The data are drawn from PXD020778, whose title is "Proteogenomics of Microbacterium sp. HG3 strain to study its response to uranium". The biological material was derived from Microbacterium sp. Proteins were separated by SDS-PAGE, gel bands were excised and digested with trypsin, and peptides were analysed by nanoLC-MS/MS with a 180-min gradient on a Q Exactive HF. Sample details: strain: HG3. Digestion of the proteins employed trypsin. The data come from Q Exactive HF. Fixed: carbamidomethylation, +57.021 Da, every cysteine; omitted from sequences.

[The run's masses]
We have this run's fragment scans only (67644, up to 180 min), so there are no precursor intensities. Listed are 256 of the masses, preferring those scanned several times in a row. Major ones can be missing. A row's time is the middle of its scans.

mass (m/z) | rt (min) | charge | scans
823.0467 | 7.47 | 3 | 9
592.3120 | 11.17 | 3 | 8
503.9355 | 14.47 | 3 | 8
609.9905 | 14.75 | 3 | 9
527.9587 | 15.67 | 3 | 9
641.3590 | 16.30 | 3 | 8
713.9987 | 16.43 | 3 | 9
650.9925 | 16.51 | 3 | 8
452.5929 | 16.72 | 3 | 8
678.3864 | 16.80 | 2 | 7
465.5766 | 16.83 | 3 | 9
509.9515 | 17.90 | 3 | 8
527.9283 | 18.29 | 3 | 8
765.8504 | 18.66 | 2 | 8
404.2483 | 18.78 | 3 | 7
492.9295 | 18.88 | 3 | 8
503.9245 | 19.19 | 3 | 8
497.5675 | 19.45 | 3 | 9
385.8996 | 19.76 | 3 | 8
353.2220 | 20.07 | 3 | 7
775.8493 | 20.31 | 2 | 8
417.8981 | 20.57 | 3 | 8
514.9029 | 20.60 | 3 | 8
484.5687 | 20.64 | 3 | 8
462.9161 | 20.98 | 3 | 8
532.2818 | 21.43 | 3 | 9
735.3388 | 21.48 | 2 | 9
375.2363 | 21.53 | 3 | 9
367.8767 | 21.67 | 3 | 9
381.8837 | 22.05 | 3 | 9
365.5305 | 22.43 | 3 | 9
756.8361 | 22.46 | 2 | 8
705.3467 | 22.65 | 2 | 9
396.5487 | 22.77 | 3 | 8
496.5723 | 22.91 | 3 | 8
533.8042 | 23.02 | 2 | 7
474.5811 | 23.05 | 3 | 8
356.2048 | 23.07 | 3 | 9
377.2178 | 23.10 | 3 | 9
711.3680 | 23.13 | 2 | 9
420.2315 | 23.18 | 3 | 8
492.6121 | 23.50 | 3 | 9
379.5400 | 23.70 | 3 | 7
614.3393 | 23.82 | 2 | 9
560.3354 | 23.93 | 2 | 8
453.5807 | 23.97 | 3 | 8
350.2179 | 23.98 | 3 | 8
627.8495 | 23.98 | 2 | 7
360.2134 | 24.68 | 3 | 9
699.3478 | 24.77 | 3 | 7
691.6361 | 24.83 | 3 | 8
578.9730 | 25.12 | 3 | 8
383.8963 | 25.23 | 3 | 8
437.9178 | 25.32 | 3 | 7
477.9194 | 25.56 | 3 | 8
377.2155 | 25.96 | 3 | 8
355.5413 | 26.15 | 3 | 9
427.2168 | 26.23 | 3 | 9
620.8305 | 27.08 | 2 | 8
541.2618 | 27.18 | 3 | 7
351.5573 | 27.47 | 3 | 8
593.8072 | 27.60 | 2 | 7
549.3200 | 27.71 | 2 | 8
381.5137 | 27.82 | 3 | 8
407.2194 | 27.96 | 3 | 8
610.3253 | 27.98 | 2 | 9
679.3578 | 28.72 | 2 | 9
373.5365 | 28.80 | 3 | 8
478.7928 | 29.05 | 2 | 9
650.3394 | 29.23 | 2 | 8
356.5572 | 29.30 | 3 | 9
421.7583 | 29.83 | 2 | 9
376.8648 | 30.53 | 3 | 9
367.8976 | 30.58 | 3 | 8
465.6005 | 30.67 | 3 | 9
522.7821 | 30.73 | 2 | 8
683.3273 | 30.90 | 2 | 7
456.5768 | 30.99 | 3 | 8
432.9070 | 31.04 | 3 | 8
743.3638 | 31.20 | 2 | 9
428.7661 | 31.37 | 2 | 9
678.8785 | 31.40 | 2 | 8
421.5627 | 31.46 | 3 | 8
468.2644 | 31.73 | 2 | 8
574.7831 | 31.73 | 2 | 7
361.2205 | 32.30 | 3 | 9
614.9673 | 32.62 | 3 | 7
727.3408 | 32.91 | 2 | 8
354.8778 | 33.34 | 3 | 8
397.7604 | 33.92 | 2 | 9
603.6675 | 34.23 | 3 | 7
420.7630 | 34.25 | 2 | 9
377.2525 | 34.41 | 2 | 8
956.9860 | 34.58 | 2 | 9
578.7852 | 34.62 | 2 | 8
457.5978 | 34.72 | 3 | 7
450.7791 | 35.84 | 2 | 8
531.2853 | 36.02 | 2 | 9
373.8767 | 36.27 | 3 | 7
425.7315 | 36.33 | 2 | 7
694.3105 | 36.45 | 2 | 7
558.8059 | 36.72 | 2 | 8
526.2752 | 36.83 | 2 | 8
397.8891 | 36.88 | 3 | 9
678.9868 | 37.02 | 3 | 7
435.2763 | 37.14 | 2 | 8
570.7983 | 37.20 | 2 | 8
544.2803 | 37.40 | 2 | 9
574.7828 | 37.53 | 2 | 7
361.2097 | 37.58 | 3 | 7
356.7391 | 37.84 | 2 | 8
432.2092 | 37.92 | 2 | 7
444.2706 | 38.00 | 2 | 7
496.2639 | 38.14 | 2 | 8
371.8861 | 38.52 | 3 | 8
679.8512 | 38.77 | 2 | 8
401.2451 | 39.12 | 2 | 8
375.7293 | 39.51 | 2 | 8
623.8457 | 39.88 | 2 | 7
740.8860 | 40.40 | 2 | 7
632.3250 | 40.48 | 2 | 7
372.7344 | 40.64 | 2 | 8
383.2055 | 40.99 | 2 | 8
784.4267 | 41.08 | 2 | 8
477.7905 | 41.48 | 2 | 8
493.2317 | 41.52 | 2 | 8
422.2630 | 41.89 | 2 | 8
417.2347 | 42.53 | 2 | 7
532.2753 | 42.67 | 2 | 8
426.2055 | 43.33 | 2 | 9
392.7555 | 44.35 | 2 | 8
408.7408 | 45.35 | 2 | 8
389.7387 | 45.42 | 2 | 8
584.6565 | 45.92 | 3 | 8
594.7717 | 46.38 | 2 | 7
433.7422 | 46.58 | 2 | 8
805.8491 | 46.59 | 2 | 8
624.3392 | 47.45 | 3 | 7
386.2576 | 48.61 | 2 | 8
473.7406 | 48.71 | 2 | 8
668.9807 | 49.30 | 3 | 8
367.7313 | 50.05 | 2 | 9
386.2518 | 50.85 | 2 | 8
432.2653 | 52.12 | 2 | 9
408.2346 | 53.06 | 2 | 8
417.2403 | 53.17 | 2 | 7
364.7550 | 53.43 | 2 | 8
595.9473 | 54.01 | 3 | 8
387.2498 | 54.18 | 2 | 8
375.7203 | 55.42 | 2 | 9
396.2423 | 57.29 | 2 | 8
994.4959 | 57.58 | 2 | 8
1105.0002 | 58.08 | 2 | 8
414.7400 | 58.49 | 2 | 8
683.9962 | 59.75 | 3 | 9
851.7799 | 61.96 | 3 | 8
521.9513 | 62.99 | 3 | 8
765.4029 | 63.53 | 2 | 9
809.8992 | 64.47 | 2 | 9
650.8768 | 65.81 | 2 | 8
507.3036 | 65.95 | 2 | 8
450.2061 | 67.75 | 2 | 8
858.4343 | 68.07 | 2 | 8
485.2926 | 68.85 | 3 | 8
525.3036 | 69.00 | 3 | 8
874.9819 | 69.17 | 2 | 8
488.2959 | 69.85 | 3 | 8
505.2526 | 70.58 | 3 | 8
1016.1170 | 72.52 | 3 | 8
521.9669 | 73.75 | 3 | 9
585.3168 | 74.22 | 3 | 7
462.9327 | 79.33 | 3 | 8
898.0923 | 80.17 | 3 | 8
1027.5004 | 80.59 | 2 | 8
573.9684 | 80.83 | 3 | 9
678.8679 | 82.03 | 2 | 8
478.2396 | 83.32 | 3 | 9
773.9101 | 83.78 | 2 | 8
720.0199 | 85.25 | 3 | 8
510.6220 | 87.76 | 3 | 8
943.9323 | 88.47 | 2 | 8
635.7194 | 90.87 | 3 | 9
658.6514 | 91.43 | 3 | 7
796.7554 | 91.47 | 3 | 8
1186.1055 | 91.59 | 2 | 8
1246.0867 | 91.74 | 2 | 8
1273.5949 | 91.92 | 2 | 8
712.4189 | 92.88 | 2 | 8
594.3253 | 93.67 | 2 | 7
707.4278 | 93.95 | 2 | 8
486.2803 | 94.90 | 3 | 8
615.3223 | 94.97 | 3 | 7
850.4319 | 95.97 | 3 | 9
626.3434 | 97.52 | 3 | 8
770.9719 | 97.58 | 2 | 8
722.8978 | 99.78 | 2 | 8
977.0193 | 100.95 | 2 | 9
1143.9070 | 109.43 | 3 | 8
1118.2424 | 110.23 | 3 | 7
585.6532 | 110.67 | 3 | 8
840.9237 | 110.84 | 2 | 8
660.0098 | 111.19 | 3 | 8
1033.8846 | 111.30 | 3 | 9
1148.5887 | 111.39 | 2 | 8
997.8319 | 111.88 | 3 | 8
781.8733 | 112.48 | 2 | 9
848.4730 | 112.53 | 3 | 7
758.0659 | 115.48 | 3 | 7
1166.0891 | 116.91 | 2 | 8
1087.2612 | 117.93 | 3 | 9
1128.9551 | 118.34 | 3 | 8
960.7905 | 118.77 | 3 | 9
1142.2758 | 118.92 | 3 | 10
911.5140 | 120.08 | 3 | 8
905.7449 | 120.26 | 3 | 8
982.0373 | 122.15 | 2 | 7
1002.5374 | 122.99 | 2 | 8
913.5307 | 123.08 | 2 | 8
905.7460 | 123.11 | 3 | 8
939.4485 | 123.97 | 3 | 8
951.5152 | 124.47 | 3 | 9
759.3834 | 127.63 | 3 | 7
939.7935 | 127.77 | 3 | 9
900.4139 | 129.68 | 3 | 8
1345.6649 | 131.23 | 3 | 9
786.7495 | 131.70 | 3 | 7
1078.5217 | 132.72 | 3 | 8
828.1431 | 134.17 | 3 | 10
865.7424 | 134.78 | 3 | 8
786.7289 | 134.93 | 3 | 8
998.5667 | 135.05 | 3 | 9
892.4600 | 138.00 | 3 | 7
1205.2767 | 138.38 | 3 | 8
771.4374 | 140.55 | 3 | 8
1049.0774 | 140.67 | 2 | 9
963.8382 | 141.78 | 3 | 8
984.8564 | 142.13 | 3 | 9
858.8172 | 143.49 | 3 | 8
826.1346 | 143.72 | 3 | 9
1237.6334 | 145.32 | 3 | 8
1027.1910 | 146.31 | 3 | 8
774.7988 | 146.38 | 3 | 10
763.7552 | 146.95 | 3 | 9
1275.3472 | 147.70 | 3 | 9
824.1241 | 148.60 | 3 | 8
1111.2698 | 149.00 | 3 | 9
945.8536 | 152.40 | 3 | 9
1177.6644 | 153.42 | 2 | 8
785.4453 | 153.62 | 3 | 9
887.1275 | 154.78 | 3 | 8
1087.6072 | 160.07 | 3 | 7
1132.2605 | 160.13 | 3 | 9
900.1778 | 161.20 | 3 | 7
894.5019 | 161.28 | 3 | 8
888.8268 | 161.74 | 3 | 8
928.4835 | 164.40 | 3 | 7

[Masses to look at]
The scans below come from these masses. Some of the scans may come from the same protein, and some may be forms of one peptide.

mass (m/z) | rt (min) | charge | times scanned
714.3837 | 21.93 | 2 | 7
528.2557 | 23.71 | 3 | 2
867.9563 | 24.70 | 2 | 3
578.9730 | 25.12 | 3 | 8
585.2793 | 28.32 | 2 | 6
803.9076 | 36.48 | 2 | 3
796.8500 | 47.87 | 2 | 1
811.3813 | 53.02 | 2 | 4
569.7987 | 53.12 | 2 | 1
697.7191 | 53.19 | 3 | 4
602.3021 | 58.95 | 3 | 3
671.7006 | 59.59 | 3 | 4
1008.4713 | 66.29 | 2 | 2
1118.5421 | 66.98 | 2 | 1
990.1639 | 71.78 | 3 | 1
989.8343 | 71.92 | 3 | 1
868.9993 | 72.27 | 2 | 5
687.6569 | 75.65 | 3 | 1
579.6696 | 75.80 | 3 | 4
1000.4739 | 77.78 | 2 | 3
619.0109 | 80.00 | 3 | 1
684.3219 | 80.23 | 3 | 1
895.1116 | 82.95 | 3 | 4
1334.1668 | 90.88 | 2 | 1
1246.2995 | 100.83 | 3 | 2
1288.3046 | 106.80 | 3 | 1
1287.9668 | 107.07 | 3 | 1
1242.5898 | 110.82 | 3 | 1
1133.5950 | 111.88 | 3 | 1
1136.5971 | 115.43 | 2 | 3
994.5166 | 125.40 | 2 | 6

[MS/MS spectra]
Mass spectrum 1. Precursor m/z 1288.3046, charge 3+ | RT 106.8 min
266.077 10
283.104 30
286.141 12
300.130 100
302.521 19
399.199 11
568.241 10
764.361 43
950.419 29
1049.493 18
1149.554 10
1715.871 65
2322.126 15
Ions assigned: 764.361 (y6), 950.419 (y8 +GE), 1049.493 (y9 +V), 1715.871 (y15), 300.130 (b3 +NGQ), 399.199 (b4 +V), 283.104 (b3-17), 568.241 (b6-17), 286.141 (internal VDA)
Top hit: NGQVDAVTTDEAILIGYAAQDPDNLKVVGEPFSEER picked at isotope +2, probability 60%

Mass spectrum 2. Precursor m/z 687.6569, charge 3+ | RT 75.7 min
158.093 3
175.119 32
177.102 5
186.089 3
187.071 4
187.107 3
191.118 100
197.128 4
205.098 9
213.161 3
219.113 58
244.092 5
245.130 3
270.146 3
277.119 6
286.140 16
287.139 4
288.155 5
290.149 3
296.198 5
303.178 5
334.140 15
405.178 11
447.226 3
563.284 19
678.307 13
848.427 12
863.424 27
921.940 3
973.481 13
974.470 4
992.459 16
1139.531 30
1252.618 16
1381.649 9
Ions assigned: 175.119 (y1 +R), 563.284 (y5), 678.307 (y6 +D), 863.424 (y8 +GK), 992.459 (y9 +E), 1139.531 (y10 +F), 1252.618 (y11 +L), 1381.649 (y12 +E), 921.940 (y17^2), 219.113 (b2 +AF), 290.149 (b3 +A), 405.178 (b4 +D), 158.093 (y1-17), 287.139 (y2-17), 191.118 (a2), 177.102 (internal GF-28), 187.071 (internal AD), 205.098 (internal GF), 244.092 (internal DAG), 277.119 (internal FE), 334.140 (internal FAD), 447.226 (internal GFEL)
Top hit: AFADAGFELFEGKDASTER, probability 99%

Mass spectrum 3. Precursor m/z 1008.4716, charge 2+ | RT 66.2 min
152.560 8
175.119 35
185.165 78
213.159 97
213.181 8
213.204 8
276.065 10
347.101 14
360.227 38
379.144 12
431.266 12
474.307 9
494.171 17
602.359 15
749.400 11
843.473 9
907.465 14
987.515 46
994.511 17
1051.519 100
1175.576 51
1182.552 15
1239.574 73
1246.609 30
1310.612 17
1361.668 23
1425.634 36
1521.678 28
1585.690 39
Ions assigned: 175.119 (y1 +R), 474.307 (y4 +SVL), 602.359 (y6 +GA), 749.400 (y7 +M[Oxidation]), 907.465 (y9 +SA), 994.511 (y10 +S), 1051.519 (y11 +G), 1182.552 (y12 +M), 1239.574 (y13 +G), 1310.612 (y14 +A), 1425.634 (y15 +D), 1585.690 (y16 +C), 213.159 (b2 +IV), 360.227 (b3 +F), 431.266 (b4 +A), 843.473 (y9-64), 987.515 (y11-64), 1175.576 (y13-64), 1521.678 (y16-64), 185.165 (a2), 276.065 (internal CD), 347.101 (internal ACD), 379.144 (internal FAC), 494.171 (internal FACD)
Top hit: IVFACDAGMGSSAM[Oxidation]GASVLR, probability 99%
Protein: PTS system mannitol-specific EIICB component (F6W70_15215, A0AAD3X3I5, Microbacterium maritypicum)

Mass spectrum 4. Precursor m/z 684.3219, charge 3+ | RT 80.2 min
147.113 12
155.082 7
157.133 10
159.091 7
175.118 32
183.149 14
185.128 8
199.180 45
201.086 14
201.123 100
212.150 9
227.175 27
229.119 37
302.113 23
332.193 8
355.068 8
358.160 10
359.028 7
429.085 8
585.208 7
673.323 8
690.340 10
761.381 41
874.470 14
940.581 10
Ions assigned: 147.113 (y1 +K), 332.193 (y3 +AN), 690.340 (y6 +QTE), 761.381 (y7 +A), 874.470 (y8 +I), 229.119 (b2 +DL), 358.160 (b3 +E), 673.323 (y6-17), 201.123 (a2), 157.133 (internal AI-28), 185.128 (internal AI), 201.086 (internal EA)
Top hit: DLEAEGDTFGAAIAQTEANK, probability 90%
Protein: PTS system mannitol-specific EIICB component (F6W70_15215, A0AAD3X3I5, Microbacterium maritypicum)

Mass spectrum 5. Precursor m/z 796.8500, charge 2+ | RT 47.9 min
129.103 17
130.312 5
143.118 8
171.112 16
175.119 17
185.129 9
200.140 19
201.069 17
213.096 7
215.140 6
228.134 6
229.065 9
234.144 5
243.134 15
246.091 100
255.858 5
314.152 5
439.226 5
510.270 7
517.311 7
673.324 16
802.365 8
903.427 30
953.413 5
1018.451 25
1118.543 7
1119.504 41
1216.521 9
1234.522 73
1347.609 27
Ions assigned: 175.119 (y1 +R), 439.226 (y3 +YT), 510.270 (y4 +A), 673.324 (y5 +Y), 802.365 (y6 +Q[Deamidated]), 903.427 (y7 +T), 1018.451 (y8 +D), 1119.504 (y9 +T), 1234.522 (y10 +D), 1347.609 (y11 +I), 246.091 (b2 +MN), 1216.521 (y10-18), 229.065 (b2-17), 200.140 (internal NI-28), 228.134 (internal NI)
Top hit: MNIDTDTQ[Deamidated]YAYTR, probability 99%
Protein: Fructose-bisphosphate aldolase (fba, A0A4Y4B516, Microbacterium maritypicum)

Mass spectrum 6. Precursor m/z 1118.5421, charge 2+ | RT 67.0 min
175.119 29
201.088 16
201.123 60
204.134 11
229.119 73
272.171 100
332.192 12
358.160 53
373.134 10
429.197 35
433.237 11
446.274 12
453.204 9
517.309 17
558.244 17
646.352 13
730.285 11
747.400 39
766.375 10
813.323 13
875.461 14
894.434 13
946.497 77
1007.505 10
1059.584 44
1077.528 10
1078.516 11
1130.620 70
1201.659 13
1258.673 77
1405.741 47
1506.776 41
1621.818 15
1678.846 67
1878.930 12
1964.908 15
Compared with scan 4, the neutral mass is about 185.13 Da heavier. Recurring here: that scan's b2 and b3. Shifted by that mass: scan 4's y3 to 517.309 (y5 here), y6 to 875.461 (y8 here), y7 to 946.497 (y9 here), y8 to 1059.584 (y10 here).
Ions assigned: 204.134 (y2 +GK), 446.274 (y4 +NK), 517.309 (y5 +A), 646.352 (y6 +E), 747.400 (y7 +T), 875.461 (y8 +Q), 946.497 (y9 +A), 1059.584 (y10 +I), 1130.620 (y11 +A), 1201.659 (y12 +A), 1258.673 (y13 +G), 1405.741 (y14 +F), 1506.776 (y15 +T), 1621.818 (y16 +D), 1678.846 (y17 +G), 1878.930 (y19 +AE), 229.119 (b2 +DL), 358.160 (b3 +E), 429.197 (b4 +A), 558.244 (b5 +E), 730.285 (b7 +GD), 813.323 (b8-18), 201.123 (a2), 201.088 (internal EA), 373.134 (internal AEGD)
Top hit: DLEAEGDTFGAAIAQTEANKGK, probability 99%
Protein: PTS system mannitol-specific EIICB component (F6W70_15215, A0AAD3X3I5, Microbacterium maritypicum)

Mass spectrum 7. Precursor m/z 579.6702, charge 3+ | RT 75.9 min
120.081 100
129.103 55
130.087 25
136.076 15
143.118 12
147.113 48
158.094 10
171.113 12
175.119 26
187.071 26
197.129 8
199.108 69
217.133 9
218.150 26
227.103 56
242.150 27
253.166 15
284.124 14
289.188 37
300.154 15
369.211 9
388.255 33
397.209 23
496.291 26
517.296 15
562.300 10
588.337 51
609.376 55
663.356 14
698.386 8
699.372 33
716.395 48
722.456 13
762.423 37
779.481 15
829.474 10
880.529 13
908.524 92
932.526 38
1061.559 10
Ions assigned: 147.113 (y1 +K), 218.150 (y2 +A), 289.188 (y3 +A), 388.255 (y4 +V), 517.296 (y5 +E), 588.337 (y6 +A), 716.395 (y7 +Q), 829.474 (y8 +I), 496.291 (b4), 609.376 (b5 +L), 722.456 (b6 +L), 779.481 (b7 +G), 908.524 (b8 +E), 129.103 (y1-18), 130.087 (y1-17), 698.386 (y7-18), 699.372 (y7-17), 253.166 (b2-17), 175.119 (b3-18^2), 880.529 (a8), 143.118 (internal LG-28), 171.113 (internal LG), 187.071 (internal GE), 199.108 (internal PE-28), 227.103 (internal PE), 242.150 (internal IQ), 300.154 (internal LGE)
Top hit: LRPELLGEIQAEVAAK, probability 99%
Protein: Fructose-bisphosphate aldolase (fba, A0A4Y4B516, Microbacterium maritypicum)

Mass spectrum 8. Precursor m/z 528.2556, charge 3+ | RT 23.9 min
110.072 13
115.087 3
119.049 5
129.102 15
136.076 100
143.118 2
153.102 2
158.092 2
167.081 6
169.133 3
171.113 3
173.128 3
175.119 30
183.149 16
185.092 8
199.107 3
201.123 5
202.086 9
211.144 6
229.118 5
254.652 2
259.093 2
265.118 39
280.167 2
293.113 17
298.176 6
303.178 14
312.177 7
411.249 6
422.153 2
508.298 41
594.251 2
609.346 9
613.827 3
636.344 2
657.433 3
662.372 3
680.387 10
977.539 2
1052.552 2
Ions assigned: no assignments
Top hit: no peptide assigned

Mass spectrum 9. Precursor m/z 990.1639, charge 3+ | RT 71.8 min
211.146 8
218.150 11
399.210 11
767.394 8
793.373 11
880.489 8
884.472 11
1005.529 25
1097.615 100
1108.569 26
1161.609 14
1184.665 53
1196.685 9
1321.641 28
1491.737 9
Ions assigned: 218.150 (y2 +AK), 1097.615 (y10), 1196.685 (y11 +V), 399.210 (b4), 884.472 (b8), 1108.569 (b10 +SH), 211.146 (internal PI)
Top hit: AGRNPIFQSHM[Oxidation]WDGSAVPLAENIEIAK picked at isotope +1, probability 50%; else AGRNPIFQSHMW[Oxidation]DGSAVPLAENIEIAK picked at isotope +1, probability 5%
Localization is not certain.
Protein: Fructose-bisphosphate aldolase (fba, A0A4Y4B516, Microbacterium maritypicum), if the peptide is right

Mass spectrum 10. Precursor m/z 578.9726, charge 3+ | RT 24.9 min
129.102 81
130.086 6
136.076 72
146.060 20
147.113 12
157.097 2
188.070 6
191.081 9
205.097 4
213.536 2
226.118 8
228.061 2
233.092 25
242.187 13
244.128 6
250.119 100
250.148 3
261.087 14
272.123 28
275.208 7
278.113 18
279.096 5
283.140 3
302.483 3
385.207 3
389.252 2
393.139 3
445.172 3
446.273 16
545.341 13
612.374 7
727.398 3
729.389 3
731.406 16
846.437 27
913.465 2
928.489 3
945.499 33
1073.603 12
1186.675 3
Ions assigned: 147.113 (y1 +K), 275.208 (y2 +K), 389.252 (y3 +N), 446.273 (y4 +G), 545.341 (y5 +V), 731.406 (y7 +GE), 846.437 (y8 +D), 945.499 (y9 +V), 1073.603 (y10 +K), 1186.675 (y11 +L), 729.389 (y14^2 +DGV), 278.113 (b2 +NY), 393.139 (b3 +D), 129.102 (y1-18), 130.086 (y1-17), 928.489 (y9-17), 261.087 (b2-17), 250.119 (a2), 157.097 (internal GV), 242.187 (internal LK), 272.123 (internal DGV), 279.096 (internal YD), 385.207 (internal DGVL), 136.076 (Imm-Y)
Top hit: NYDGVLKVDGEVGNKK, probability 99%
Protein: Fructose-bisphosphate aldolase (fba, A0A4Y4B516, Microbacterium maritypicum)

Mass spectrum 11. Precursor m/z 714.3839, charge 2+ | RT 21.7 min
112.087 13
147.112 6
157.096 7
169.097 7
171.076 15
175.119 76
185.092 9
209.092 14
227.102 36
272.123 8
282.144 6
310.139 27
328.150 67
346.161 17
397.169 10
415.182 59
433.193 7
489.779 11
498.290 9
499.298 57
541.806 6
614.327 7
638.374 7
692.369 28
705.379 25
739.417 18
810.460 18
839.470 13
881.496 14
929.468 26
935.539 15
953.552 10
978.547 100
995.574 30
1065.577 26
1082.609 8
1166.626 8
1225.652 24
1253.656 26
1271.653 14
Ions assigned: 175.119 (y1 +R), 499.298 (y5), 995.574 (y10), 498.290 (y10^2), 1082.609 (y11 +S), 541.806 (y11^2), 346.161 (b3 +[Acetyl]-TTT), 433.193 (b4 +S), 929.468 (b9), 1253.656 (b13), 638.374 (y6-17), 739.417 (y7-17), 810.460 (y8-17), 881.496 (y9-17), 978.547 (y10-17), 489.779 (y10-17^2), 1065.577 (y11-17), 1166.626 (y12-17), 227.102 (b2-18), 328.150 (b3-18), 415.182 (b4-18), 1225.652 (a13), 705.379 (precursor-18^2), 157.096 (internal SP-28), 169.097 (internal PA), 185.092 (internal SP), 112.087 (Imm-R-17)
Top hit: [Acetyl]-TTTSPAATRPGGLR, probability 90%
Protein: a variant or close relative of PTS system mannitol-specific EIICB component (F6W70_15215, A0AAD3X3I5, Microbacterium maritypicum)

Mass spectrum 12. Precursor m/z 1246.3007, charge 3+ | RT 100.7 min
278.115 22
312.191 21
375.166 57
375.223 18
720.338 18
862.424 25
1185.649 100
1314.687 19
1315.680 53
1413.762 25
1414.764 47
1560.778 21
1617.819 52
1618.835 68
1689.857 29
Ions assigned: 375.223 (y3 +EVK), 720.338 (y6 +SEE), 862.424 (y8 +AA), 1185.649 (y11 +PLI), 1314.687 (y12 +E), 1413.762 (y13 +V), 1617.819 (y15 +GF), 278.115 (b2 +NY), 375.166 (b3 +P), 312.191 (internal PIT), 1315.680 (y12 isotope), 1414.764 (y13 isotope), 1618.835 (y15 isotope)
Top hit: NYPITVALHTDHCPKDALAGFVEPLIAASEEEVK picked at isotope +2, probability 90%
Protein: Fructose-bisphosphate aldolase (fba, A0A4Y4B516, Microbacterium maritypicum)

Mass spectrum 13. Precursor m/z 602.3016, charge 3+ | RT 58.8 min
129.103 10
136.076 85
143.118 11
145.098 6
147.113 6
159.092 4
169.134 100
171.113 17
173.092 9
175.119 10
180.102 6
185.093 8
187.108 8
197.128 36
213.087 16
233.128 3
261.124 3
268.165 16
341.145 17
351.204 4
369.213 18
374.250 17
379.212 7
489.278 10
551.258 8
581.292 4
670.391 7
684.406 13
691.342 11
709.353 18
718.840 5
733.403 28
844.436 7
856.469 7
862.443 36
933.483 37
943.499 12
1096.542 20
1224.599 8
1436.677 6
Ions assigned: 147.113 (y1 +K), 374.250 (y3 +RA), 489.278 (y4 +D), 733.403 (y6 +ML), 862.443 (y7 +E), 933.483 (y8 +A), 1096.542 (y9 +Y), 1224.599 (y10 +Q), 1436.677 (y12 +PD), 718.840 (y12^2), 197.128 (b2 +PV), 268.165 (b3 +A), 369.213 (b4 +T), 581.292 (b6 +PD), 709.353 (b7 +Q), 129.103 (y1-18), 844.436 (y7-18), 351.204 (b4-18), 691.342 (b7-18), 169.134 (a2), 143.118 (internal VA-28), 145.098 (internal AT-28), 171.113 (internal VA), 173.092 (internal AT), 185.093 (internal PD-28), 213.087 (internal PD), 341.145 (internal PDQ), 136.076 (Imm-Y)
Top hit: PVATPDQYAEMLDRAK, probability 99%
Protein: Fructose-bisphosphate aldolase (fba, A0A4Y4B516, Microbacterium maritypicum)

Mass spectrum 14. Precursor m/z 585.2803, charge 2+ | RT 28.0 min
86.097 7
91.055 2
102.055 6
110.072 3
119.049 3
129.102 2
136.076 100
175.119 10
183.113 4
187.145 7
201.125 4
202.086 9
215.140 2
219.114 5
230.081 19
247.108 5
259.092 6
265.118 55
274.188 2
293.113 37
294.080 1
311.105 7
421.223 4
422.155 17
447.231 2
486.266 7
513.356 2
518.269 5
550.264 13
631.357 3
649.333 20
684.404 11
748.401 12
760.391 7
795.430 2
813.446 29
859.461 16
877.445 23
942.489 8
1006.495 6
Ions assigned: 175.119 (y1 +R), 274.188 (y2 +V), 421.223 (y3 +M[Oxidation]), 550.264 (y4 +E), 649.333 (y5 +V), 748.401 (y6 +V), 877.445 (y7 +E), 1006.495 (y8 +E), 293.113 (b2 +YE), 422.155 (b3 +E), 486.266 (y4-64), 684.404 (y6-64), 813.446 (y7-64), 942.489 (y8-64), 265.118 (a2), 259.092 (internal EE), 102.055 (Imm-E), 136.076 (Imm-Y)
Top hit: YEEVVEM[Oxidation]VR, probability 99%
Protein: PTS system mannitol-specific EIICB component (F6W70_15215, A0AAD3X3I5, Microbacterium maritypicum)

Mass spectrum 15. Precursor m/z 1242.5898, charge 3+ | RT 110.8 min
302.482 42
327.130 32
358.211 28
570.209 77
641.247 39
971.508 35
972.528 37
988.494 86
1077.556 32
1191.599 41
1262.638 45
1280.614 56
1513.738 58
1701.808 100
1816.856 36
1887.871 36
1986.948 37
Ions assigned: 1077.556 (y10), 1191.599 (y12 +GG), 1262.638 (y13 +A), 1513.738 (y16 +GGH), 1701.808 (y18 +GM), 1816.856 (y19 +D), 1887.871 (y20 +A), 1986.948 (y21 +V), 327.130 (b3-18), 570.209 (b5-18), 641.247 (b6-18), 358.211 (internal PLF)
Top hit: ETNQDAFLADYPLFIVADGMGGHAGGEIASQSTVSR picked at isotope +1, probability 60%

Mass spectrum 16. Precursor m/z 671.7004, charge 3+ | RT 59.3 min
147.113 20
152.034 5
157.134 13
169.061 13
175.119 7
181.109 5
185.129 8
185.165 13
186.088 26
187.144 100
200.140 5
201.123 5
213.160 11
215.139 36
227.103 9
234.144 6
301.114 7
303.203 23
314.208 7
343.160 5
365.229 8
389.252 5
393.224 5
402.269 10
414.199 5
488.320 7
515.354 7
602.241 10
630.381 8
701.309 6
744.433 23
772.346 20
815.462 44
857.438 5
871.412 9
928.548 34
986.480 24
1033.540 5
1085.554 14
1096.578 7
Ions assigned: 147.113 (y1 +K), 303.203 (y3 +GV), 402.269 (y4 +V), 515.354 (y5 +L), 630.381 (y6 +D), 744.433 (y7 +N), 815.462 (y8 +A), 928.548 (y9 +L), 215.139 (b2 +TI), 314.208 (b3 +V), 857.438 (b9), 986.480 (b10 +E), 1085.554 (b11 +V), 187.144 (a2), 157.134 (internal LA-28), 185.129 (internal LA), 185.165 (internal IV-28), 186.088 (internal AN), 200.140 (internal AK), 213.160 (internal IV), 301.114 (internal AND), 343.160 (internal NDL), 414.199 (internal LAND)
Top hit: TIVAKGDGDEVLANDLVGVK, probability 99%

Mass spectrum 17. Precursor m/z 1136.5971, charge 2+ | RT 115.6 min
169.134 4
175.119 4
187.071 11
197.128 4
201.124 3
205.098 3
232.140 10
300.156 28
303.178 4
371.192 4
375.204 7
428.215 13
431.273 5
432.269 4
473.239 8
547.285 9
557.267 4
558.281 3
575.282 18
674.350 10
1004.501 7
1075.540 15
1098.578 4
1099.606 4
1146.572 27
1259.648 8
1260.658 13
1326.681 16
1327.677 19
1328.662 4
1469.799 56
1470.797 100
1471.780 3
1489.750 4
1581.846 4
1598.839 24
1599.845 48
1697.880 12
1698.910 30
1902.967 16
Ions assigned: 175.119 (y1 +R), 232.140 (y2 +G), 303.178 (y3 +A), 431.273 (y4 +K), 1004.501 (y9), 1075.540 (y10 +A), 1146.572 (y11 +A), 1259.648 (y12 +I), 1469.799 (y14 +PL), 1598.839 (y15 +E), 187.071 (b2 +DA), 300.156 (b3 +L), 371.192 (b4 +A), 428.215 (b5 +G), 575.282 (b6 +F), 674.350 (b7 +V), 557.267 (b6-18), 547.285 (a6), 205.098 (internal GF), 375.204 (internal AGFV), 473.239 (internal FVEP), 1260.658 (y12 isotope)
Top hit: DALAGFVEPLIAASEEEVKAGR, probability 99%
Protein: Fructose-bisphosphate aldolase (fba, A0A4Y4B516, Microbacterium maritypicum)

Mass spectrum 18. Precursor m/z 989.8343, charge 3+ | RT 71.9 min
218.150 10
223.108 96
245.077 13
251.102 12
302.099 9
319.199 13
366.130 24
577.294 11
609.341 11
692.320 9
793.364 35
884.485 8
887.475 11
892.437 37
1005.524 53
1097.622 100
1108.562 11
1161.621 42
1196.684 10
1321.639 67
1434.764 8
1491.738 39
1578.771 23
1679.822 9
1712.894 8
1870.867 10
Ions assigned: 218.150 (y2 +AK), 887.475 (y8), 1097.622 (y10 +PL), 1196.684 (y11 +V), 1712.894 (y16), 609.341 (b6), 884.485 (b8 +FQ), 1108.562 (b10 +SH), 1870.867 (b17)
Top hit: AGRNPIFQSHM[Oxidation]WDGSAVPLAENIEIAK, probability 90%
Protein: Fructose-bisphosphate aldolase (fba, A0A4Y4B516, Microbacterium maritypicum)

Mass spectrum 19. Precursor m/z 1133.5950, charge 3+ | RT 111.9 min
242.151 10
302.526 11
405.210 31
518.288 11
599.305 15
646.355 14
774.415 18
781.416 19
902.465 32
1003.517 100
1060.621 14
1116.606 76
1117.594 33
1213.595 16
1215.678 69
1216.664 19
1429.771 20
Ions assigned: 405.210 (y3 +TER), 518.288 (y4 +L), 646.355 (y5 +Q), 774.415 (y6 +Q), 902.465 (y7 +Q), 1003.517 (y8 +T), 1116.606 (y9 +I), 1215.678 (y10 +V), 1429.771 (y12 +DV), 242.151 (b3 +AGI), 599.305 (b6 +EDI), 1213.595 (b12), 781.416 (b8-18)
Top hit: AGIEDITVTNQAIANLDGTADVVITQQQLTER picked at isotope +1, probability 85%
Protein: PTS system mannitol-specific EIICB component (F6W70_15215, A0AAD3X3I5, Microbacterium maritypicum)

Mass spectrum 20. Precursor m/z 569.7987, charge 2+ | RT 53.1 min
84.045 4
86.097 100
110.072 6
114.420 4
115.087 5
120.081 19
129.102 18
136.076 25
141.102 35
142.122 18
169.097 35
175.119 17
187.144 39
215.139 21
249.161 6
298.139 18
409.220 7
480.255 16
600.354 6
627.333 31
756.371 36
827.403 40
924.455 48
Ions assigned: 175.119 (y1 +R), 409.220 (y3 +AY), 480.255 (y4 +A), 756.371 (y6 +EF), 827.403 (y7 +A), 924.455 (y8 +P), 215.139 (b2 +IT), 187.144 (a2), 141.102 (internal PA-28), 169.097 (internal PA), 298.139 (internal PAE), 84.045 (Imm-E-18), 86.097 (Imm-L/I), 120.081 (Imm-F), 136.076 (Imm-Y)
Top hit: ITPAEFAAYR, probability 99%
Protein: Uncharacterized protein (NMQ05_05545, A0ACD4B9H3, Microbacterium maritypicum)

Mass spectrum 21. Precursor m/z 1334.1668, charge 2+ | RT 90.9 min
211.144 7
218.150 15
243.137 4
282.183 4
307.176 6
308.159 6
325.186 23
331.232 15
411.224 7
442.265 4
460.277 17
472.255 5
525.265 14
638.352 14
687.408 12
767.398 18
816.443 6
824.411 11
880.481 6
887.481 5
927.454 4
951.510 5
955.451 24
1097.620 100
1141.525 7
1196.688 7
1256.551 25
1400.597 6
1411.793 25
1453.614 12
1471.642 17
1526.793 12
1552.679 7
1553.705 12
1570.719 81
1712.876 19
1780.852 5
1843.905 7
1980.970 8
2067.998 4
Against scan 18, the neutral mass is about 300.16 Da lighter. Recurring here: that scan's y2, y8, y10, y11 and y16. Moved by the same mass: scan 18's b17 to 1570.719 (b14 here).
Ions assigned: 218.150 (y2 +AK), 331.232 (y3 +I), 460.277 (y4 +E), 687.408 (y6 +NI), 816.443 (y7 +E), 887.481 (y8 +A), 1097.620 (y10 +PL), 1196.688 (y11 +V), 1411.793 (y14 +GSA), 1526.793 (y15 +D), 1712.876 (y16 +W), 1843.905 (y17 +M), 1980.970 (y18 +H), 2067.998 (y19 +S), 325.186 (b3 +NPI), 472.255 (b4 +F), 824.411 (b7 +QSH), 955.451 (b8 +M), 1141.525 (b9 +W), 1256.551 (b10 +D), 1400.597 (b12 +GS), 1471.642 (b13 +A), 1570.719 (b14 +V), 1780.852 (b16 +PL), 442.265 (y4-18), 307.176 (b3-18), 308.159 (b3-17), 1453.614 (b13-18), 1552.679 (b14-18), 1553.705 (b14-17), 927.454 (a8), 211.144 (internal PI), 282.183 (internal PLA), 411.224 (internal PLAE), 525.265 (internal PLAEN), 638.352 (internal PLAENI)
Top hit: NPIFQSHMWDGSAVPLAENIEIAK, probability 99%
Protein: Fructose-bisphosphate aldolase (fba, A0A4Y4B516, Microbacterium maritypicum)

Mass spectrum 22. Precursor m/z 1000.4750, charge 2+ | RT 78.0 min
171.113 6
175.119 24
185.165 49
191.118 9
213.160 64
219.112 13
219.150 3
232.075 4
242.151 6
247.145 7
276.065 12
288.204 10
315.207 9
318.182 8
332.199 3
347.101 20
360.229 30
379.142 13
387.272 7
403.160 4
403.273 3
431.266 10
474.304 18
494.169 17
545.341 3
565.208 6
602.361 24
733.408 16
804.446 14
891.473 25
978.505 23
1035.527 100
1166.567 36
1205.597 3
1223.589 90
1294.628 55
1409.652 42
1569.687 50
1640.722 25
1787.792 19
Relative to scan 3, this peptide measures about 15.99 Da lighter. The peaks in common include that scan's b2, b3, b4, y1, y4 and y6. Shifted by that mass: scan 3's y7 to 733.408, y9 to 891.473, y10 to 978.505, y11 to 1035.527, y12 to 1166.567.
Ions assigned: 175.119 (y1 +R), 288.204 (y2 +L), 387.272 (y3 +V), 474.304 (y4 +S), 545.341 (y5 +A), 602.361 (y6 +G), 733.408 (y7 +M), 804.446 (y8 +A), 891.473 (y9 +S), 978.505 (y10 +S), 1035.527 (y11 +G), 1166.567 (y12 +M), 1223.589 (y13 +G), 1294.628 (y14 +A), 1409.652 (y15 +D), 1569.687 (y16 +C), 1640.722 (y17 +A), 1787.792 (y18 +F), 213.160 (b2 +IV), 360.229 (b3 +F), 431.266 (b4 +A), 185.165 (a2), 403.273 (a4), 191.118 (internal FA-28), 219.112 (internal FA), 219.150 (internal VF-28), 232.075 (internal AC), 247.145 (internal VF), 276.065 (internal CD), 318.182 (internal VFA), 347.101 (internal ACD), 379.142 (internal FAC), 494.169 (internal FACD)
Top hit: IVFACDAGMGSSAMGASVLR, probability 99%
Protein: PTS system mannitol-specific EIICB component (F6W70_15215, A0AAD3X3I5, Microbacterium maritypicum)

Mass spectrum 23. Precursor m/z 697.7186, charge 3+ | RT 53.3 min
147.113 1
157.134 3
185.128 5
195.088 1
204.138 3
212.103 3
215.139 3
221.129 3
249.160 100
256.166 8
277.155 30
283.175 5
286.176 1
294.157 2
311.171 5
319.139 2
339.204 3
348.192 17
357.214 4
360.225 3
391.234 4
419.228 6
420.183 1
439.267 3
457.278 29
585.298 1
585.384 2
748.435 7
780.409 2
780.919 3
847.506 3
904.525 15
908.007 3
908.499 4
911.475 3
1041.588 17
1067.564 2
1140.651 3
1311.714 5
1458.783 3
Ions assigned: 147.113 (y1 +K), 360.225 (y4 +GGV), 457.278 (y5 +P), 748.435 (y7 +YK), 847.506 (y8 +V), 904.525 (y9 +G), 1041.588 (y10 +H), 1140.651 (y11 +V), 1311.714 (y13 +GN), 1458.783 (y14 +F), 908.007 (y18^2), 277.155 (b2 +YI), 348.192 (b3 +A), 419.228 (b4 +A), 286.176 (y3-17), 249.160 (a2), 391.234 (a4), 157.134 (internal IA-28), 185.128 (internal IA), 195.088 (internal HG), 212.103 (internal PGG), 215.139 (internal LT), 256.166 (internal IAA), 283.175 (internal KPG), 294.157 (internal VHG), 311.171 (internal PGGV), 319.139 (internal FGN), 357.214 (internal AALT)
Top hit: YIAALTFGNVHGVYKPGGVK, probability 99%
Protein: Fructose-bisphosphate aldolase (fba, A0A4Y4B516, Microbacterium maritypicum)

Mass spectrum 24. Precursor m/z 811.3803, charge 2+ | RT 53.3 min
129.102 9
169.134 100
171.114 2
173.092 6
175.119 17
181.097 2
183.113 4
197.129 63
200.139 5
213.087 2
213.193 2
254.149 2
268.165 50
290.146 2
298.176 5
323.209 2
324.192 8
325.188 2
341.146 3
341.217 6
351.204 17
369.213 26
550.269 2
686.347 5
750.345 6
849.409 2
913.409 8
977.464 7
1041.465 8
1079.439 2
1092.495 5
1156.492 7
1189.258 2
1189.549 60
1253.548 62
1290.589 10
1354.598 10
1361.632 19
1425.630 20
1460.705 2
Compared with scan 13, this peptide measures about 183.14 Da lighter. Shared peaks include scan 13's b2, b3 and b4. Moved by the same mass: scan 13's y6 to 550.269 (y4 here), y8 to 750.345 (y6 here), y9 to 913.409 (y7 here), y10 to 1041.465 (y8 here), y12 to 1253.548 (y10 here).
Ions assigned: 175.119 (y1 +R), 290.146 (y2 +D), 550.269 (y4 +M[Oxidation]L), 750.345 (y6 +AE), 913.409 (y7 +Y), 1041.465 (y8 +Q), 1156.492 (y9 +D), 1253.548 (y10 +P), 1354.598 (y11 +T), 1425.630 (y12 +A), 197.129 (b2 +PV), 268.165 (b3 +A), 369.213 (b4 +T), 686.347 (y6-64), 849.409 (y7-64), 977.464 (y8-64), 1092.495 (y9-64), 1189.549 (y10-64), 1290.589 (y11-64), 1361.632 (y12-64), 1460.705 (y13-64), 351.204 (b4-18), 169.134 (a2), 341.217 (a4), 171.114 (internal VA), 173.092 (internal AT), 213.087 (internal PD), 341.146 (internal PDQ)
Top hit: PVATPDQYAEM[Oxidation]LDR, probability 99%
Protein: Fructose-bisphosphate aldolase (fba, A0A4Y4B516, Microbacterium maritypicum)

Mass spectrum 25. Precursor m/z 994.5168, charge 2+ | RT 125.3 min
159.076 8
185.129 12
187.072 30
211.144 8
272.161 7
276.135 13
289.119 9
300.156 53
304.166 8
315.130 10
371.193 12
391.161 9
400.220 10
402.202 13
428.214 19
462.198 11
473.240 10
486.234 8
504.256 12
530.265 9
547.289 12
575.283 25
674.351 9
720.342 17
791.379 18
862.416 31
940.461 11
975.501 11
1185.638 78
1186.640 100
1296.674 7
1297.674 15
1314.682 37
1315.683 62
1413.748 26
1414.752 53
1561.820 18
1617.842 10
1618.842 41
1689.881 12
Compared with scan 17, the neutral mass is about 284.16 Da lighter. Shared peaks include scan 17's b2, b3, b4, b5, b6 and b7. Shifted by that mass: that scan's y9 to 720.342 (y6 here), y10 to 791.379 (y7 here), y11 to 862.416 (y8 here), y12 to 975.501 (y9 here), y14 to 1185.638 (y11 here).
Ions assigned: 720.342 (y6), 791.379 (y7 +A), 862.416 (y8 +A), 975.501 (y9 +I), 1185.638 (y11 +PL), 1314.682 (y12 +E), 1413.748 (y13 +V), 1617.842 (y15 +GF), 187.072 (b2 +DA), 300.156 (b3 +L), 371.193 (b4 +A), 428.214 (b5 +G), 575.283 (b6 +F), 674.351 (b7 +V), 1296.674 (y12-18), 159.076 (a2), 272.161 (a3), 400.220 (a5), 547.289 (a6), 185.129 (internal AL), 211.144 (internal PL), 276.135 (internal AGF), 304.166 (internal GFV), 473.240 (internal FVEP), 1186.640 (y11 isotope)
Top hit: DALAGFVEPLIAASEEEVK, probability 99%
Protein: Fructose-bisphosphate aldolase (fba, A0A4Y4B516, Microbacterium maritypicum)

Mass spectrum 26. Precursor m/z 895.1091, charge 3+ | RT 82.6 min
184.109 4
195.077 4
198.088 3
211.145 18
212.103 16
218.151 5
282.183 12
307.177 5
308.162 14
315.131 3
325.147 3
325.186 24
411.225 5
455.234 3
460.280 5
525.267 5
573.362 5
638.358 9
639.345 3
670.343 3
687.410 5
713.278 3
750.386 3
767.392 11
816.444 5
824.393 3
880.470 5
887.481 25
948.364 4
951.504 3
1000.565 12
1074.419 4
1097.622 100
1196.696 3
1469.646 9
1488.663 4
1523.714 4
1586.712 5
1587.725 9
Against scan 21, the neutral mass is about 15.99 Da heavier. Recurring here: scan 21's b7, y2, y4, y6, y7, y8, y10 and y11. Shifted by that mass: scan 21's b14 to 1586.712.
Ions assigned: 218.151 (y2 +AK), 460.280 (y4 +EI), 573.362 (y5 +I), 687.410 (y6 +N), 816.444 (y7 +E), 887.481 (y8 +A), 1000.565 (y9 +L), 1097.622 (y10 +P), 1196.696 (y11 +V), 212.103 (b2 +NP), 325.186 (b3 +I), 824.393 (b7), 1586.712 (b14), 195.077 (b2-17), 307.177 (b3-18), 308.162 (b3-17), 455.234 (b4-17), 1469.646 (b13-18), 184.109 (a2), 211.145 (internal PI), 282.183 (internal PLA), 315.131 (internal AEN), 411.225 (internal PLAE), 525.267 (internal PLAEN), 1587.725 (b14 isotope)
Top hit: NPIFQSHM[Oxidation]WDGSAVPLAENIEIAK, probability 99%
Protein: Fructose-bisphosphate aldolase (fba, A0A4Y4B516, Microbacterium maritypicum)

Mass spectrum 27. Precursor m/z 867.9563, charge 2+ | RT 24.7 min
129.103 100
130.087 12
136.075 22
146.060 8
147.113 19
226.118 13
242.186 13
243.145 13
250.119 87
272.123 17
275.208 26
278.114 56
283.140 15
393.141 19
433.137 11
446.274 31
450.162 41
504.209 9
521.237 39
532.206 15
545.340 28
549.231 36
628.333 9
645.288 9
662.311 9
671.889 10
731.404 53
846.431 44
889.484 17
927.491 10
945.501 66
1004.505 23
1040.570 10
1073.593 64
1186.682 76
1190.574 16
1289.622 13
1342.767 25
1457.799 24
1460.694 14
Same neutral mass as scan 10, at another charge and at about the same time. The peaks in common include scan 10's y2, y4, y5, y7, y8, y9, y10 and y11.
Ions assigned: 147.113 (y1 +K), 275.208 (y2 +K), 446.274 (y4 +GN), 545.340 (y5 +V), 731.404 (y7 +GE), 846.431 (y8 +D), 945.501 (y9 +V), 1073.593 (y10 +K), 1186.682 (y11 +L), 1342.767 (y13 +GV), 671.889 (y13^2), 1457.799 (y14 +D), 278.114 (b2 +NY), 393.141 (b3 +D), 450.162 (b4 +G), 549.231 (b5 +V), 662.311 (b6 +L), 889.484 (b8 +KV), 1004.505 (b9 +D), 1190.574 (b11 +GE), 1289.622 (b12 +V), 1460.694 (b14 +GN), 129.103 (y1-18), 130.087 (y1-17), 927.491 (y9-18), 433.137 (b4-17), 532.206 (b5-17), 645.288 (b6-17), 250.119 (a2), 521.237 (a5), 242.186 (internal LK), 243.145 (internal NK), 272.123 (internal DGV), 136.075 (Imm-Y)
Top hit: NYDGVLKVDGEVGNKK, probability 99%
Protein: Fructose-bisphosphate aldolase (fba, A0A4Y4B516, Microbacterium maritypicum)

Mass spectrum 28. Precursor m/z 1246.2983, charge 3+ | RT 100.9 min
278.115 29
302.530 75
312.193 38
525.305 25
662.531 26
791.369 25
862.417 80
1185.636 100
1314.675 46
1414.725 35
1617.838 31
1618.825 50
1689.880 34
Ions assigned: 791.369 (y7), 862.417 (y8 +A), 1185.636 (y11 +PLI), 1314.675 (y12 +E), 1617.838 (y15 +GFV), 278.115 (b2 +NY), 312.193 (internal PIT), 525.305 (internal PKDAL)
Top hit: NYPITVALHTDHCPKDALAGFVEPLIAASEEEVK picked at isotope +2, probability 60%
Protein: Fructose-bisphosphate aldolase (fba, A0A4Y4B516, Microbacterium maritypicum), if the peptide is right

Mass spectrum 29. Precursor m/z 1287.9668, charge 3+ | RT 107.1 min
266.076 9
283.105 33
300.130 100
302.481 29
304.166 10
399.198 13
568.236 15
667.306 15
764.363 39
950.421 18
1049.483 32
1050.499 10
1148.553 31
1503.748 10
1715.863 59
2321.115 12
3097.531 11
Ions assigned: 304.166 (y2 +ER), 667.306 (y5 +FSE), 764.363 (y6 +P), 950.421 (y8 +GE), 1049.483 (y9 +V), 1148.553 (y10 +V), 1715.863 (y15), 2321.115 (y21), 300.130 (b3 +NGQ), 399.198 (b4 +V), 3097.531 (b30), 283.105 (b3-17), 568.236 (b6-17)
Top hit: NGQVDAVTTDEAILIGYAAQDPDNLKVVGEPFSEER picked at isotope +1, probability 90%

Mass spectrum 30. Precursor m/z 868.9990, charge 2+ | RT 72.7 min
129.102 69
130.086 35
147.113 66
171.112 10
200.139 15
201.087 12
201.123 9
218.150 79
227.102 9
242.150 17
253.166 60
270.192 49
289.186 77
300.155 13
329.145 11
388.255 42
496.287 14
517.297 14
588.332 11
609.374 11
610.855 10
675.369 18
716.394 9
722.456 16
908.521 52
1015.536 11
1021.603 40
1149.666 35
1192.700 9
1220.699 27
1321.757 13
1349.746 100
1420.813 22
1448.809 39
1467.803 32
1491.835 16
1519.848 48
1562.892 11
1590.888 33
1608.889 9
The same neutral mass as scan 7, at another charge, but 3 min earlier. Recurring here: that scan's b8, y1, y2, y3, y4, y5, y6 and y7.
Ions assigned: 147.113 (y1 +K), 218.150 (y2 +A), 289.186 (y3 +A), 388.255 (y4 +V), 517.297 (y5 +E), 588.332 (y6 +A), 716.394 (y7 +Q), 1015.536 (y10 +GEI), 1467.803 (y14), 270.192 (b2 +LR), 496.287 (b4 +PE), 609.374 (b5 +L), 722.456 (b6 +L), 908.521 (b8 +GE), 1021.603 (b9 +I), 1149.666 (b10 +Q), 1220.699 (b11 +A), 610.855 (b11^2), 1349.746 (b12 +E), 675.369 (b12^2), 1448.809 (b13 +V), 1519.848 (b14 +A), 1590.888 (b15 +A), 129.102 (y1-18), 130.086 (y1-17), 200.139 (y2-18), 201.123 (y2-17), 253.166 (b2-17), 1192.700 (a11), 1420.813 (a13), 1562.892 (a15), 171.112 (internal LG), 201.087 (internal AE), 227.102 (internal PE), 242.150 (internal IQ), 300.155 (internal LGE), 329.145 (internal QAE)
Top hit: LRPELLGEIQAEVAAK, probability 99%
Protein: Fructose-bisphosphate aldolase (fba, A0A4Y4B516, Microbacterium maritypicum)

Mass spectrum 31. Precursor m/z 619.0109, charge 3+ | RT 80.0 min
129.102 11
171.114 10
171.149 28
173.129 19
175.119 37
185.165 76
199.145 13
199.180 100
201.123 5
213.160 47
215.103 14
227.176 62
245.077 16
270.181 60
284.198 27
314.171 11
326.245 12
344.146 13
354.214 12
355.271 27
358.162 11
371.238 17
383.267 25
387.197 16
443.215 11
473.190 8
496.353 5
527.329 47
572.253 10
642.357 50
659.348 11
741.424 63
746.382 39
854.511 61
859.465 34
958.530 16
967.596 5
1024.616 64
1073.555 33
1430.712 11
Ions assigned: 175.119 (y1 +R), 387.197 (y3 +PD), 659.348 (y6 +SGK), 746.382 (y7 +S), 859.465 (y8 +L), 958.530 (y9 +V), 1073.555 (y10 +D), 1430.712 (y13 +DEI), 227.176 (b2 +LI), 326.245 (b3 +V), 199.180 (a2), 314.171 (internal VVD), 344.146 (internal VDE), 358.162 (internal DEI), 443.215 (internal VVDE), 473.190 (internal DEID)
Top hit: LIVVDEIDVLSSGKPDR, probability 99%
Likely co-fragmented peptide: VLGLLVDGVPVR/2 at m/z 618.89, with 213.160 (b2), 270.181 (b3), 371.238 (y3), 383.267 (b4), 496.353 (b5), 527.329 (y5), 642.357 (y6), 741.424 (y7), 854.511 (y8), 967.596 (y9), 1024.616 (y10)

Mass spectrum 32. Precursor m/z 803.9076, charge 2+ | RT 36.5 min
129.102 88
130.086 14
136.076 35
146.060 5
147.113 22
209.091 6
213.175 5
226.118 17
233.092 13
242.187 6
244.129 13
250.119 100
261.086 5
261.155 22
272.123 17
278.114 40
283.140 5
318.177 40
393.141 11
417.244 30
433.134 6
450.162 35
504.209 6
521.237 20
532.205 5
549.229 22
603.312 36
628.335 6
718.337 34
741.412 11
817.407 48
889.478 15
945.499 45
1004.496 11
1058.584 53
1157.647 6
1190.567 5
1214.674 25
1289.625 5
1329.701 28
Against scan 10, this peptide measures about 128.10 Da lighter. Shared peaks include scan 10's b2, b3 and y1. Shifted by that mass: scan 10's y3 to 261.155 (y2 here), y4 to 318.177 (y3 here), y5 to 417.244 (y4 here), y7 to 603.312 (y6 here), y8 to 718.337 (y7 here).
Ions assigned: 147.113 (y1 +K), 261.155 (y2 +N), 318.177 (y3 +G), 417.244 (y4 +V), 603.312 (y6 +GE), 718.337 (y7 +D), 817.407 (y8 +V), 945.499 (y9 +K), 1058.584 (y10 +L), 1157.647 (y11 +V), 1214.674 (y12 +G), 1329.701 (y13 +D), 278.114 (b2 +NY), 393.141 (b3 +D), 450.162 (b4 +G), 549.229 (b5 +V), 889.478 (b8 +LKV), 1004.496 (b9 +D), 1190.567 (b11 +GE), 1289.625 (b12 +V), 129.102 (y1-18), 130.086 (y1-17), 244.129 (y2-17), 261.086 (b2-17), 433.134 (b4-17), 532.205 (b5-17), 250.119 (a2), 521.237 (a5), 242.187 (internal LK), 272.123 (internal DGV), 136.076 (Imm-Y)
Top hit: NYDGVLKVDGEVGNK, probability 99%
Protein: Fructose-bisphosphate aldolase (fba, A0A4Y4B516, Microbacterium maritypicum)

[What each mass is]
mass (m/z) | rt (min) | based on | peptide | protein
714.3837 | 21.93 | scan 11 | [Acetyl]-TTTSPAATRPGGLR | a variant or close relative of PTS system mannitol-specific EIICB component (A0AAD3X3I5)
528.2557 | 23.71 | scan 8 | unlabelled | -
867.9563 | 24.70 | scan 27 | NYDGVLKVDGEVGNKK | fba
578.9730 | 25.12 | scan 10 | NYDGVLKVDGEVGNKK | fba
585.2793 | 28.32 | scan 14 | YEEVVEM[Oxidation]VR | PTS system mannitol-specific EIICB component (A0AAD3X3I5)
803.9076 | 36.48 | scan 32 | NYDGVLKVDGEVGNK | fba
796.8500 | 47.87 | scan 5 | MNIDTDTQ[Deamidated]YAYTR | fba
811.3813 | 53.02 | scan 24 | PVATPDQYAEM[Oxidation]LDR | fba
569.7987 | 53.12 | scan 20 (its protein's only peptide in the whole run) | ITPAEFAAYR | Uncharacterized protein (A0ACD4B9H3) (rests on one peptide)
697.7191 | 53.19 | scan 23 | YIAALTFGNVHGVYKPGGVK | fba
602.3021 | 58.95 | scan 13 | PVATPDQYAEMLDRAK | fba
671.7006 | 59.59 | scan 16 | TIVAKGDGDEVLANDLVGVK | -
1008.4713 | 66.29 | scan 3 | IVFACDAGMGSSAM[Oxidation]GASVLR | PTS system mannitol-specific EIICB component (A0AAD3X3I5)
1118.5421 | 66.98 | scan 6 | DLEAEGDTFGAAIAQTEANKGK | PTS system mannitol-specific EIICB component (A0AAD3X3I5)
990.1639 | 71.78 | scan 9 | AGRNPIFQSHM[Oxidation]WDGSAVPLAENIEIAK picked at isotope +1 (uncertain) | fba, if the peptide is right
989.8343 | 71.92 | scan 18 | AGRNPIFQSHM[Oxidation]WDGSAVPLAENIEIAK | fba
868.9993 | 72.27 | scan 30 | LRPELLGEIQAEVAAK | fba
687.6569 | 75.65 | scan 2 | AFADAGFELFEGKDASTER | -
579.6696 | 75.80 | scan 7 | LRPELLGEIQAEVAAK | fba
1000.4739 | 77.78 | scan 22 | IVFACDAGMGSSAMGASVLR | PTS system mannitol-specific EIICB component (A0AAD3X3I5)
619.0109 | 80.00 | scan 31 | LIVVDEIDVLSSGKPDR | -
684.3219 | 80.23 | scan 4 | DLEAEGDTFGAAIAQTEANK | PTS system mannitol-specific EIICB component (A0AAD3X3I5)
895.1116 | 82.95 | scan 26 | NPIFQSHM[Oxidation]WDGSAVPLAENIEIAK | fba
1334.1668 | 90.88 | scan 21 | NPIFQSHMWDGSAVPLAENIEIAK | fba
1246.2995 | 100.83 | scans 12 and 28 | NYPITVALHTDHCPKDALAGFVEPLIAASEEEVK picked at isotope +2 | fba
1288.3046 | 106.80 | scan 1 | NGQVDAVTTDEAILIGYAAQDPDNLKVVGEPFSEER picked at isotope +2 (uncertain) | -
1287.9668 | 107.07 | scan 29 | NGQVDAVTTDEAILIGYAAQDPDNLKVVGEPFSEER picked at isotope +1 | -
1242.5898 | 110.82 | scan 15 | ETNQDAFLADYPLFIVADGMGGHAGGEIASQSTVSR picked at isotope +1 (uncertain) | -
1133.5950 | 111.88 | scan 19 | AGIEDITVTNQAIANLDGTADVVITQQQLTER picked at isotope +1 | PTS system mannitol-specific EIICB component (A0AAD3X3I5)
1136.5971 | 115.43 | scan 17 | DALAGFVEPLIAASEEEVKAGR | fba
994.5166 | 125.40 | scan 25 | DALAGFVEPLIAASEEEVK | fba

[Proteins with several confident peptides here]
- Scans 3, 4, 6, 11, 14, 19 and 22: 6 peptides of PTS system mannitol-specific EIICB component (F6W70_15215, A0AAD3X3I5, Microbacterium maritypicum) or of its close relatives.
- Scans 5, 7, 10, 12, 13, 17, 18, 21, 23, 24, 25, 26, 27, 30 and 32: 12 peptides of Fructose-bisphosphate aldolase (fba, A0A4Y4B516, Microbacterium maritypicum). These scans cover residues 2-17, 85-145, 203-238, 272-284 and 293-308 of its 342 residues. Scans 9 and 28 may belong here too.